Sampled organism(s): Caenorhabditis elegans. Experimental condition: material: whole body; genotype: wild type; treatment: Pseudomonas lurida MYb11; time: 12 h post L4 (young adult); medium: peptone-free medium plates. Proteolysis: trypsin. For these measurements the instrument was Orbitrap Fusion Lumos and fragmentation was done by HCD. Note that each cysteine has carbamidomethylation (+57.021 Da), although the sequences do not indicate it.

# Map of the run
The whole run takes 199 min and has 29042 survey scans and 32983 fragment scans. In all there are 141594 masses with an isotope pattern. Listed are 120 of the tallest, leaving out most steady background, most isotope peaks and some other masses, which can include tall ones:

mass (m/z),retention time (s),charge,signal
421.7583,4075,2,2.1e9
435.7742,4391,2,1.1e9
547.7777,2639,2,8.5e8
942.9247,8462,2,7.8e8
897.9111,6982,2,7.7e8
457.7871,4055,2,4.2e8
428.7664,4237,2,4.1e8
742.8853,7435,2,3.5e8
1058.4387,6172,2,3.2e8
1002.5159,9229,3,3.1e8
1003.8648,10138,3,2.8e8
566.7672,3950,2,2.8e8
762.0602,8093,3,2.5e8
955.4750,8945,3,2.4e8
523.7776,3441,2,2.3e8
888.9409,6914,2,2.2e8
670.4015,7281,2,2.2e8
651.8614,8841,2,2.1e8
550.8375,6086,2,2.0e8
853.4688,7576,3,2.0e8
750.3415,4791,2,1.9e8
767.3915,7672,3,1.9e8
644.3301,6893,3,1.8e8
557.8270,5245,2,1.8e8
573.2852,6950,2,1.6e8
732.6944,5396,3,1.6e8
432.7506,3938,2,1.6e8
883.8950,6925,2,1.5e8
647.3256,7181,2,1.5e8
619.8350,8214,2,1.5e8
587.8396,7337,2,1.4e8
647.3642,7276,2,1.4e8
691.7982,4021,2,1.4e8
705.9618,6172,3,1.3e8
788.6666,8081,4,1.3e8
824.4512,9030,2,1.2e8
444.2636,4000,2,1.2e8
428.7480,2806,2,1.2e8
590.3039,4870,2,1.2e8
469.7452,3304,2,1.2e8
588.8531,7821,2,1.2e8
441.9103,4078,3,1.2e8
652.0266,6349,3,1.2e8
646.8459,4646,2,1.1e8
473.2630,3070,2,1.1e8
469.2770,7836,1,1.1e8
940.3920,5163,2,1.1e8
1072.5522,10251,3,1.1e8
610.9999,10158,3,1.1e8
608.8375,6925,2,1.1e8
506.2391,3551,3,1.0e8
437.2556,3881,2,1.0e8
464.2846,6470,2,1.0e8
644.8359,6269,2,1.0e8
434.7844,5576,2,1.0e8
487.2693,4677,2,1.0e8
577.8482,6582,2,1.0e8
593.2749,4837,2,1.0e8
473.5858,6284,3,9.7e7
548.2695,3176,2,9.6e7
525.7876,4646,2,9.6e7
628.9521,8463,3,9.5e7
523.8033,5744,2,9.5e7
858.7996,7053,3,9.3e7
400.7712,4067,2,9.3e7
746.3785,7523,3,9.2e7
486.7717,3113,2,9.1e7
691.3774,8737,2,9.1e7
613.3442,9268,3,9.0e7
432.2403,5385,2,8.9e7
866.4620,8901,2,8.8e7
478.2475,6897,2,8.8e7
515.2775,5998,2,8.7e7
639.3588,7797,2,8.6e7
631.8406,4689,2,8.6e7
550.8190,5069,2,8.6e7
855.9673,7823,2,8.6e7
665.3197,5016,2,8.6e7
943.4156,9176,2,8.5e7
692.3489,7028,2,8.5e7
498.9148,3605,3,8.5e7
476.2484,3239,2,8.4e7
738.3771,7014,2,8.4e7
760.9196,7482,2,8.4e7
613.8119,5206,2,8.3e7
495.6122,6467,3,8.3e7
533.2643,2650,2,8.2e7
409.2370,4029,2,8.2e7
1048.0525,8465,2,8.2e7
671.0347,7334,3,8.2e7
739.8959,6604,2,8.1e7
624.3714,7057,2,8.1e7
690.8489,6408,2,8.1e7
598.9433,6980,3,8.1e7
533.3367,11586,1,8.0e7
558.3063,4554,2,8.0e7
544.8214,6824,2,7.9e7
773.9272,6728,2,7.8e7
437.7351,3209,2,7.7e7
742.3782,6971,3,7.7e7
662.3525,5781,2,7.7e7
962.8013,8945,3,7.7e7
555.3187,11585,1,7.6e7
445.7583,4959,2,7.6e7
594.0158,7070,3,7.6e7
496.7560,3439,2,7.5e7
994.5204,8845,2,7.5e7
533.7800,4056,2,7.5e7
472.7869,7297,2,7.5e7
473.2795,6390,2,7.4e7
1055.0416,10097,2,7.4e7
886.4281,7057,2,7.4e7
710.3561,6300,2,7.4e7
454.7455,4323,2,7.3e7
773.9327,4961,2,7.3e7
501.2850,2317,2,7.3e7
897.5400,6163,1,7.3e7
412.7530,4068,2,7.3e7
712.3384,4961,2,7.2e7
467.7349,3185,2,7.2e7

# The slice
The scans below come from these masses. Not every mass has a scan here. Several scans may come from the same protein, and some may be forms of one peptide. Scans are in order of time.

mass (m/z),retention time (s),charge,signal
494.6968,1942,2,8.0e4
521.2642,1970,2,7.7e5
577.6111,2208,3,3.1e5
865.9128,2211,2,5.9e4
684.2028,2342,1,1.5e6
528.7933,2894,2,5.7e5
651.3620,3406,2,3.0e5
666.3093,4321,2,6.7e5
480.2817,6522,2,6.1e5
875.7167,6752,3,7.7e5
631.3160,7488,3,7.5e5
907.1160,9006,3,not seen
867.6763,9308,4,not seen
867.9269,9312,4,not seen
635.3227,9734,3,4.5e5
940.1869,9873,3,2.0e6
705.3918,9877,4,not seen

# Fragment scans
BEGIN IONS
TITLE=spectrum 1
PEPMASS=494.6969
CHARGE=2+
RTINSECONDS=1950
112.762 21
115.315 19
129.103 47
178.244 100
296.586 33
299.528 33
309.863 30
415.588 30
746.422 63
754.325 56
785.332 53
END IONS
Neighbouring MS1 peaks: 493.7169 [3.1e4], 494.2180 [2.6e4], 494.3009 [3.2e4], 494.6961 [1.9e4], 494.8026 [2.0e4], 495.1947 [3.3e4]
Annotation:
  754.325 y6
  129.103 y1-H2O
Proposed sequence: SM[+15.9949]FDACNK - low

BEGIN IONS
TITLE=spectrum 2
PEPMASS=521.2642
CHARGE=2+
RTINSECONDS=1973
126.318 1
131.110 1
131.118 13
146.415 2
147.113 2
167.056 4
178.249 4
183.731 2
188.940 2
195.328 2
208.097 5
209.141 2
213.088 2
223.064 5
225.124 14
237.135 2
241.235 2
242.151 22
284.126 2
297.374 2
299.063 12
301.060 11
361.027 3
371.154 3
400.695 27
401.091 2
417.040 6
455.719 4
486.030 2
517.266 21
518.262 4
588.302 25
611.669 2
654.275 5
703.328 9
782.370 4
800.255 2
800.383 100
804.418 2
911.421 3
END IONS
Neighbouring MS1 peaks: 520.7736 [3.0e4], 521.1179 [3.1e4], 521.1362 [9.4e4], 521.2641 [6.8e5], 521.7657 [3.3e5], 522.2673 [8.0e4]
Annotation:
  147.113 y1 +K
  517.266 y5
  588.302 y6 +A
  703.328 y7 +D
  800.383 y8 +P
  400.695 y8++
  242.151 b2 +LQ
  782.370 y8-H2O
  911.421 y9-NH3
  455.719 y9-H2O++
  225.124 b2-NH3
  213.088 int. PD
  284.126 int. PDA
Proposed sequence: LQPDAPSGEK - high

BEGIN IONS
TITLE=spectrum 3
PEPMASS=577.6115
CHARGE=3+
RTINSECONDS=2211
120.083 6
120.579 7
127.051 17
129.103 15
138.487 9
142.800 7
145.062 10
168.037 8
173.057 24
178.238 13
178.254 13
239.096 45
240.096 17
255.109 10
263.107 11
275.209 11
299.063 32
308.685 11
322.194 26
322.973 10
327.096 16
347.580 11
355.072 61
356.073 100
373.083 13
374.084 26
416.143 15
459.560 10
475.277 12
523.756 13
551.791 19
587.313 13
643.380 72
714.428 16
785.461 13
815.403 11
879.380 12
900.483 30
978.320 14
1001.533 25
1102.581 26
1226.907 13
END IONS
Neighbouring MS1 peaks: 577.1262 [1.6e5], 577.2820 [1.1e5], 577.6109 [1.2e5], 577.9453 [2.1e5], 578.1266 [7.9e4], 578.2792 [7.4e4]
Annotation:
  275.209 y2 +KK
  643.380 y6
  322.194 y6++
  785.461 y8 +AA
  900.483 y9 +D
  1001.533 y10 +T
  1102.581 y11 +T
  551.791 y11++
  587.313 y12++ +A
  173.057 b2 +GD
  416.143 b5 +GDA
  129.103 y1-H2O
  327.096 b4-H2O
  145.062 a2
Proposed sequence: GDGDAAAATTDAAPAAEKK - high

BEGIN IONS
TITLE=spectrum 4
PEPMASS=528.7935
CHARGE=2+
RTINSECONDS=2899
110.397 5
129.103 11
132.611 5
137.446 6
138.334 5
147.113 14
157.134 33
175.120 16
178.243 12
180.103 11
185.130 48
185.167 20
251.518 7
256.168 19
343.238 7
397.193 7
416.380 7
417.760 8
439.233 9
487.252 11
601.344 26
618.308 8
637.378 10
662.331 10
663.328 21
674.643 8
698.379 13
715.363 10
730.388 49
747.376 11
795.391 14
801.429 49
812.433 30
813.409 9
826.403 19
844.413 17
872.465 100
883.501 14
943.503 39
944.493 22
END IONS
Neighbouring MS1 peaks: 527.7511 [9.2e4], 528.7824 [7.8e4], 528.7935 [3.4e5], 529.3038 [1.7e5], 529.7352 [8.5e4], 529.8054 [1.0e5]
Annotation:
  175.120 y1 +R
  601.344 y5
  730.388 y6 +E
  801.429 y7 +A
  872.465 y8 +A
  943.503 y9 +A
  185.130 b2 +LA
  256.168 b3 +A
  157.134 a2
Proposed sequence: LAAAENQALR - high

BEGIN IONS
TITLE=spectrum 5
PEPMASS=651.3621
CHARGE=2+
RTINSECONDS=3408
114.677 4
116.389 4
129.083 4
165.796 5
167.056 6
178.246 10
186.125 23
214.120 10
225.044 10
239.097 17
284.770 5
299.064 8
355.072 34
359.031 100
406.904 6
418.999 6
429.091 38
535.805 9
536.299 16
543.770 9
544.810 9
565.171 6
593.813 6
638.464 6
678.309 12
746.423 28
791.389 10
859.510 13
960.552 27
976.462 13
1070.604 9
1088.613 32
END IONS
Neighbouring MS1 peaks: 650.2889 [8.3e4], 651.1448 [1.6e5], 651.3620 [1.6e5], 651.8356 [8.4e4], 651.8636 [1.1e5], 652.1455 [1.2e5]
Annotation:
  746.423 y6
  859.510 y7 +I
  960.552 y8 +T
  1088.613 y9 +Q
  544.810 y9++
  214.120 b2 +NV
  1070.604 y9-H2O
  535.805 y9-H2O++
  536.299 y9-NH3++
  186.125 a2
Proposed sequence: NVQTISNEIKR - fairly high

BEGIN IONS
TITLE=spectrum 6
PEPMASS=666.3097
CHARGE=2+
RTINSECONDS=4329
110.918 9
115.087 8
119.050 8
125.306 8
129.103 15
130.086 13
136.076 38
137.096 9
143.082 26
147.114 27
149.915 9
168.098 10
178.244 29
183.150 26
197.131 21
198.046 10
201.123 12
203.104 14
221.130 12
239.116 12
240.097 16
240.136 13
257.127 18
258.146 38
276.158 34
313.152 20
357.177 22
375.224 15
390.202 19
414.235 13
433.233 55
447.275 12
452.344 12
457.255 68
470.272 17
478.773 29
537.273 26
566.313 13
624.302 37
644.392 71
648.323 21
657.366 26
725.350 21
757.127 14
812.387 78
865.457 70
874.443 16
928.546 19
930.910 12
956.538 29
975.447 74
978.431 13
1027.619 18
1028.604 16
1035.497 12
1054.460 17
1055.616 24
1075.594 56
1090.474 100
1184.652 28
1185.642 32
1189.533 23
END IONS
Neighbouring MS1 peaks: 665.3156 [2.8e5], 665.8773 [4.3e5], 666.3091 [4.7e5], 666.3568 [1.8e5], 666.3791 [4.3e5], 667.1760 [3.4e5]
Annotation:
  147.114 y1 +K
  276.158 y2 +E
  390.202 y3 +N
  537.273 y4 +F
  624.302 y5 +S
  725.350 y6 +T
  812.387 y7 +S
  975.447 y8 +Y
  1090.474 y9 +D
  1189.533 y10 +V
  143.082 b2 +AA
  357.177 b4 +VD
  129.103 y1-H2O
  130.086 y1-NH3
  258.146 y2-H2O
  115.087 a2
  136.076 immonium Y
Proposed sequence: AAVDYSTSFNEK - high

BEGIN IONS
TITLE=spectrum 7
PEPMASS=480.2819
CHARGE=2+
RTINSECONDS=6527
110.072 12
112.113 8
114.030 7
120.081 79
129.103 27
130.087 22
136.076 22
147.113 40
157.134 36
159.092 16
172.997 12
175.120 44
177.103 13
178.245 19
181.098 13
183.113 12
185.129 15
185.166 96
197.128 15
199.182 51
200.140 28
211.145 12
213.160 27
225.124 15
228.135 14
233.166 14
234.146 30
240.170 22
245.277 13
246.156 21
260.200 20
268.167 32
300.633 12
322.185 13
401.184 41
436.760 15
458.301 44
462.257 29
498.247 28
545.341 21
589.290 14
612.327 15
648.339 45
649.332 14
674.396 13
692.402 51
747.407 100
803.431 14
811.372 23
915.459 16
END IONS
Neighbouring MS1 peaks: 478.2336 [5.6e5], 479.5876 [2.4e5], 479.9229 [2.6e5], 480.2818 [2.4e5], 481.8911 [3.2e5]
Annotation:
  147.113 y1 +K
  234.146 y2 +S
  462.257 y4 +DI
  648.339 y5 +W
  747.407 y6 +V
  213.160 b2 +VI
  129.103 y1-H2O
  130.087 y1-NH3
  185.166 a2
  401.184 int. VWD
  159.092 immonium W
Proposed sequence: VIVWDISK - high

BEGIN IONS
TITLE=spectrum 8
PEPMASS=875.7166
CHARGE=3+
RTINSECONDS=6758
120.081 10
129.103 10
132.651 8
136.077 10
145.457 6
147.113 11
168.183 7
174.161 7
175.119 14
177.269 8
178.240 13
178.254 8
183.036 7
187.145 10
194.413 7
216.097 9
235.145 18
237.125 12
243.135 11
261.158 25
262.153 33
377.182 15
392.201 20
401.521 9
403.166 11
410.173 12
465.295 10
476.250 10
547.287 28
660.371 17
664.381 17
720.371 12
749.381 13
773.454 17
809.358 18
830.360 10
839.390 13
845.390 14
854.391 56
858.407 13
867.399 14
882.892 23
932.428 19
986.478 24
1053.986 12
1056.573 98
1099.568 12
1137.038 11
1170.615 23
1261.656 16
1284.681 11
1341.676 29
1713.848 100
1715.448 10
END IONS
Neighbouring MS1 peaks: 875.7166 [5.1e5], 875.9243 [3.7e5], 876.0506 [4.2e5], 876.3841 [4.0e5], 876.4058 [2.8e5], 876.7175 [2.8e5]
Annotation:
  147.113 y1 +K
  261.158 y3 +GG
  392.201 y4 +M
  720.371 y7 +SQI
  986.478 y9 +HE
  1099.568 y10 +I
  809.358 y14++
  882.892 y15++ +F
  932.428 y16++ +V
  129.103 y1-H2O
  120.081 immonium F
Proposed sequence: GSNTCELVFDNCEIHESQIMGGK - fairly high

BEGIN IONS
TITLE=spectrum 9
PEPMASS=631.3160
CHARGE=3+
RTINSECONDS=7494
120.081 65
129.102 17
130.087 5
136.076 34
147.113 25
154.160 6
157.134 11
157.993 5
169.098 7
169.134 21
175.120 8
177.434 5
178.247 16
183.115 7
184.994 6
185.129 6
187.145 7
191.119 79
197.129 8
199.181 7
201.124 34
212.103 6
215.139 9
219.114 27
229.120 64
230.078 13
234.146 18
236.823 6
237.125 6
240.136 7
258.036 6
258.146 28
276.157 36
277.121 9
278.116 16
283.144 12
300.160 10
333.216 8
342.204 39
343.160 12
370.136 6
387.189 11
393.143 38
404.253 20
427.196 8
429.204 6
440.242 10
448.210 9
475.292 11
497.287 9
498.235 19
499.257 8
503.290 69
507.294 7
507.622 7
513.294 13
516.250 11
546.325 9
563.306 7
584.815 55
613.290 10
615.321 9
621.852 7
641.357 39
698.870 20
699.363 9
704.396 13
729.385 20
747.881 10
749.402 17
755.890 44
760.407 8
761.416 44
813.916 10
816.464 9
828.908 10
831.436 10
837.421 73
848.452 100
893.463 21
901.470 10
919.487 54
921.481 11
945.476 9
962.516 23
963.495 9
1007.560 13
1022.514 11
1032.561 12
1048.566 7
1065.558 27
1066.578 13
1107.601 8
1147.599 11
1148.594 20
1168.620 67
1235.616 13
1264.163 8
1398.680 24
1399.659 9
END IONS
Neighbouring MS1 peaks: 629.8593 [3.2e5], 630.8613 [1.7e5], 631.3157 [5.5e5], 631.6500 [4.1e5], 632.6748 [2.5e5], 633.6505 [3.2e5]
Annotation:
  147.113 y1 +K
  276.157 y2 +E
  448.210 y4 +GD
  729.385 y7 +PAI
  1168.620 y10 +PWR
  584.815 y10++
  641.357 y11++ +L
  698.870 y12++ +D
  755.890 y13++ +N
  837.421 y14++ +Y
  219.114 b2 +AF
  129.102 y1-H2O
  130.087 y1-NH3
  258.146 y2-H2O
  828.908 y14-NH3++
  191.119 a2
  393.143 int. YND
  440.242 int. PWR
  120.081 immonium F
  136.076 immonium Y
Proposed sequence: AFYNDLPWRPAIGDEK - high

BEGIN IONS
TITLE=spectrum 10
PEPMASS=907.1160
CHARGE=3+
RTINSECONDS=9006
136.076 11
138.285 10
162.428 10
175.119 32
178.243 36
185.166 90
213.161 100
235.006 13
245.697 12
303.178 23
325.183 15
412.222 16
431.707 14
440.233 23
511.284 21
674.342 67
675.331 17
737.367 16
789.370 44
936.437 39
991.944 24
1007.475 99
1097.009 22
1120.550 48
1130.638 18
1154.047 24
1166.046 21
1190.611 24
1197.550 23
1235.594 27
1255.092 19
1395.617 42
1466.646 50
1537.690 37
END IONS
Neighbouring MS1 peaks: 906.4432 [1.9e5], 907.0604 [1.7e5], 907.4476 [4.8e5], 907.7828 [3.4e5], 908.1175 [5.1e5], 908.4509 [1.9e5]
Annotation:
  175.119 y1 +R
  303.178 y2 +Q
  440.233 y3 +H
  674.342 y5 +YA
  789.370 y6 +D
  936.437 y7 +F
  1007.475 y8 +A
  1120.550 y9 +I
  1235.594 y10 +D
  1395.617 y11 +C
  1466.646 y12 +A
  1537.690 y13 +A
  991.944 y17++
  1097.009 y19++ +PL
  1154.047 y21++ +GG
  1197.550 y22++ +S
  213.161 b2 +LV
  185.166 a2
  136.076 immonium Y
Proposed sequence: LVLSGGPLGLM[+15.9949]QAACDIAFDYAHQR - high

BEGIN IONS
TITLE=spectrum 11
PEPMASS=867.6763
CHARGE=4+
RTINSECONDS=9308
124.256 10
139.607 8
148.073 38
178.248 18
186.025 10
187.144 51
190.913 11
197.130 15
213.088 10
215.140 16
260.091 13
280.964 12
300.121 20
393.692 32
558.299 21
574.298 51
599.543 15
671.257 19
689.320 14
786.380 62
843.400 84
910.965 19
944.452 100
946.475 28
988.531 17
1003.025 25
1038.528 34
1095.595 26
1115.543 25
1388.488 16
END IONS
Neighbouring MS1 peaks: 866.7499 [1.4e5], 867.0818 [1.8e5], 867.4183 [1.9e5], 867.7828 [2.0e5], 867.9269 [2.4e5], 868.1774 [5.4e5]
Annotation:
  574.298 y5
  689.320 y6 +D
  786.380 y7 +P
  393.692 y7++
  843.400 y8 +G
  944.452 y9 +T
  215.140 b2 +TL
  197.130 b2-H2O
  671.257 b6-H2O
  187.144 a2
  213.088 int. PD
  558.299 int. PVVFD
Proposed sequence: TLDDDEPVVFDIVEGLKGPEAANVTGPDGENVR - low

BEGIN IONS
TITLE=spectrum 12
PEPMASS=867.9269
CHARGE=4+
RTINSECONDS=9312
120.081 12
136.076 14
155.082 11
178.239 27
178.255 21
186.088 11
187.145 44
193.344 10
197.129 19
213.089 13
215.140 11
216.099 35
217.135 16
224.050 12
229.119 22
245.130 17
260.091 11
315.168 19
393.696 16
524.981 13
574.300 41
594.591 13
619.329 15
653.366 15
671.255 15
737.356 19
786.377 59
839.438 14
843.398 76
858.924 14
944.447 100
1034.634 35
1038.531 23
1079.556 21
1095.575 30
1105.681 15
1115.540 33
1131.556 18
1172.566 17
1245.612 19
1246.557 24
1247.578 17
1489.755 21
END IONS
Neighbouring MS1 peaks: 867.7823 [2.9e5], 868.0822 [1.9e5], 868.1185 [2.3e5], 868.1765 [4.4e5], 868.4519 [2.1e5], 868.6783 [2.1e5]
Annotation:
  574.300 y5
  786.377 y7 +PD
  393.696 y7++
  843.398 y8 +G
  944.447 y9 +T
  215.140 b2 +TL
  1246.557 b11
  197.129 b2-H2O
  671.255 b6-H2O
  187.145 a2
  155.082 int. GP
  186.088 int. AN
  213.089 int. PD
  229.119 int. LD
  315.168 int. NVT
  120.081 immonium F
Proposed sequence: TLDDDEPVVFDIVEGLKGPEAANVTGPDGENVR isolated at M+1 - low

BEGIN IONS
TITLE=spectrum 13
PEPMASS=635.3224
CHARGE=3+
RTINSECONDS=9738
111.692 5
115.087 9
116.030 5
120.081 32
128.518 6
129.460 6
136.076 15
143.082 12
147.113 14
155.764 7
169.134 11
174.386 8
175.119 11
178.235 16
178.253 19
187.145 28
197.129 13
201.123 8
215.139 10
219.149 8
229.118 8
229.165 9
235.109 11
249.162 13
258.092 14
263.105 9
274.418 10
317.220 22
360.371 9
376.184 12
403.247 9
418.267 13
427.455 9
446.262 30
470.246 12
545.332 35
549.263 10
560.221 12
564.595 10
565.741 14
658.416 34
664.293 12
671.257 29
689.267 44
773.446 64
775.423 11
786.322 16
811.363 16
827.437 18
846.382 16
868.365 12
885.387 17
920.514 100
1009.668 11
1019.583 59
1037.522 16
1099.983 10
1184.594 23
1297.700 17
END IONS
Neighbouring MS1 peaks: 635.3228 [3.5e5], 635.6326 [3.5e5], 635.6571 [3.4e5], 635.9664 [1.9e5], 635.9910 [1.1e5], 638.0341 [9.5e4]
Annotation:
  147.113 y1 +K
  317.220 y3 +GL
  446.262 y4 +E
  545.332 y5 +V
  658.416 y6 +I
  773.446 y7 +D
  920.514 y8 +F
  1019.583 y9 +V
  215.139 b2 +TL
  560.221 b5 +DDD
  689.267 b6 +E
  786.322 b7 +P
  885.387 b8 +V
  197.129 b2-H2O
  671.257 b6-H2O
  187.145 a2
  201.123 int. LD-CO
  229.118 int. LD
  235.109 int. FD-CO
  263.105 int. FD
  120.081 immonium F
Proposed sequence: TLDDDEPVVFDIVEGLK - high

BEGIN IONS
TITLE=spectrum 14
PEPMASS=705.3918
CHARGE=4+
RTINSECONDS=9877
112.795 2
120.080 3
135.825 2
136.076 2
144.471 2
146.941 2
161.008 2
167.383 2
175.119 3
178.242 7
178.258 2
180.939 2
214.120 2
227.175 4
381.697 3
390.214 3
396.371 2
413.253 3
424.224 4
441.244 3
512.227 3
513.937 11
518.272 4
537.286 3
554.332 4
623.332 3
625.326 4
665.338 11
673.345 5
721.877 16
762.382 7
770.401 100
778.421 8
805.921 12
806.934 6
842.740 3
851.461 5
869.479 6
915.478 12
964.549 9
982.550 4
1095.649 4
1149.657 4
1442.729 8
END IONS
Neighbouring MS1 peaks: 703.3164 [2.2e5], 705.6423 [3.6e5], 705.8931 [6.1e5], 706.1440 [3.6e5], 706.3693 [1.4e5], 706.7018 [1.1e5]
Annotation:
  175.119 y1 +R
  390.214 y4 +GSA
  518.272 y5 +Q
  665.338 y6 +F
  778.421 y7 +I
  915.478 y8 +H
  673.345 y12++
  1442.729 y13 +P
  721.877 y13++
  770.401 y14++ +P
  513.937 y14+++
  805.921 y15++ +A
  214.120 b3 +AAA
  441.244 b5 +NI
  554.332 b6 +L
  869.479 b9 +IDS
  982.550 b10 +I
  1095.649 b11 +L
  424.224 b5-NH3
  851.461 b9-H2O
  964.549 b10-H2O
  413.253 a5
  227.175 int. IL
  120.080 immonium F
Proposed sequence: AAANILIDSILLAPPTSELHIFQGSAR - high

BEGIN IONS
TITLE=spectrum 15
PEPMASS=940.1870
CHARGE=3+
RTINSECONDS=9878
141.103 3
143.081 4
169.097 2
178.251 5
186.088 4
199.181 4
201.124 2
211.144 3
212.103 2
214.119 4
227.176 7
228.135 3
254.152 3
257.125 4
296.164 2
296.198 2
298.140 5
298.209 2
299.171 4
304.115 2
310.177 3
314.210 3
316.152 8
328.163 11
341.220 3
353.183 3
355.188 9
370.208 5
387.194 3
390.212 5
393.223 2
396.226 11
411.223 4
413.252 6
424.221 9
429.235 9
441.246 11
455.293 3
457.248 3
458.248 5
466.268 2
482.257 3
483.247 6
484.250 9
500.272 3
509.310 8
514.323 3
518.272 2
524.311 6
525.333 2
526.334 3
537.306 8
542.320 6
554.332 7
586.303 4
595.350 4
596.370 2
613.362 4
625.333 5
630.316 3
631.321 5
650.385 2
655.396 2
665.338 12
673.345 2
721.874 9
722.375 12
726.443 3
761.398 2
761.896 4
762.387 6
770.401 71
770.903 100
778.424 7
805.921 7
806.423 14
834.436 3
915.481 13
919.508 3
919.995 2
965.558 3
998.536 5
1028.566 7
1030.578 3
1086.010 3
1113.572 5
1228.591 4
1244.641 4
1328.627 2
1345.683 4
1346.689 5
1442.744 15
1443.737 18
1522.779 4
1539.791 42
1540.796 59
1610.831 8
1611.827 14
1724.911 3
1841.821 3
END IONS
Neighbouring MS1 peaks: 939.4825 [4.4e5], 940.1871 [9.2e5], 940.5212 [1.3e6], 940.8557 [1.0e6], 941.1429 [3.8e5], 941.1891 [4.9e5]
The same neutral mass as scan 14, at another charge and at about the same time. The peaks in common include scan 14's y6, y7, y8, y12++, y13, y13++, y14++ and y15++.
Annotation:
  390.212 y4
  518.272 y5 +Q
  665.338 y6 +F
  778.424 y7 +I
  915.481 y8 +H
  458.248 y8++
  1028.566 y9 +L
  1244.641 y11 +SE
  1345.683 y12 +T
  673.345 y12++
  1442.744 y13 +P
  721.874 y13++
  1539.791 y14 +P
  770.401 y14++
  1610.831 y15 +A
  805.921 y15++
  143.081 b2 +AA
  214.119 b3 +A
  328.163 b4 +N
  441.246 b5 +I
  554.332 b6 +L
  761.398 y7-NH3
  1522.779 y14-NH3
  424.221 b5-NH3
  537.306 b6-NH3
  650.385 b7-NH3
  413.252 a5
  526.334 a6
  257.125 int. AAN
  296.164 int. PPT
  296.198 int. SIL-H2O
  298.140 int. IDS-H2O
  299.171 int. ANI
  314.210 int. SIL
  316.152 int. IDS
  341.220 int. NIL
  370.208 int. AANI
  429.235 int. LIDS
  722.375 y13++ isotope
  770.903 y14++ isotope
  1346.689 y12 isotope
  1443.737 y13 isotope
  1540.796 y14 isotope
  1611.827 y15 isotope
Proposed sequence: AAANILIDSILLAPPTSELHIFQGSAR - high

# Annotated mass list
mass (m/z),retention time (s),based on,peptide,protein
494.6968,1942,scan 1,SM[+15.9949]FDACNK (uncertain),"asb-1, if the peptide is right"
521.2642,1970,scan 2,LQPDAPSGEK,cey-4
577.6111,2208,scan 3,GDGDAAAATTDAAPAAEKK,cey-4
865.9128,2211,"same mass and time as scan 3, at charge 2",GDGDAAAATTDAAPAAEKK,cey-4
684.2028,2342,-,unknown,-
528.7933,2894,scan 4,LAAAENQALR,lam-1
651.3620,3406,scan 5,NVQTISNEIKR,asb-1
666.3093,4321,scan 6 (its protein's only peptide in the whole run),AAVDYSTSFNEK,clec-223 (rests on one peptide)
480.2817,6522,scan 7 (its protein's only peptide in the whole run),VIVWDISK,rba-1 (rests on one peptide)
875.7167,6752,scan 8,GSNTCELVFDNCEIHESQIMGGK,ivd-1
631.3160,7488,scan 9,AFYNDLPWRPAIGDEK,lam-1
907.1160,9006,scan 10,LVLSGGPLGLM[+15.9949]QAACDIAFDYAHQR,ivd-1
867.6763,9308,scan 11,TLDDDEPVVFDIVEGLKGPEAANVTGPDGENVR (uncertain),"cey-4, if the peptide is right"
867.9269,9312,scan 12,TLDDDEPVVFDIVEGLKGPEAANVTGPDGENVR isolated at M+1 (uncertain),"cey-4, if the peptide is right"
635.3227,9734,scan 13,TLDDDEPVVFDIVEGLK,cey-4
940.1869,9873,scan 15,AAANILIDSILLAPPTSELHIFQGSAR,lam-1
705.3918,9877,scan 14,AAANILIDSILLAPPTSELHIFQGSAR,lam-1

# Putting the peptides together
- Scans 2, 3 and 13: 3 peptides of CSD domain-containing protein (cey-4, G5EDV3). These scans cover residues 136-152 and 239-267 of its 294 residues. Scans 11 and 12 may belong here too.
- Scans 4, 9, 14 and 15: 3 peptides of Laminin subunit beta-1 (lam-1, O44565). These scans cover residues 323-338, 704-730 and 1357-1366 of its 1790 residues.
- Scans 8 and 10: 2 peptides of Isovaleryl-CoA dehydrogenase, mitochondrial (ivd-1, G5EEH6). These scans cover residues 242-264 and 280-304 of its 419 residues.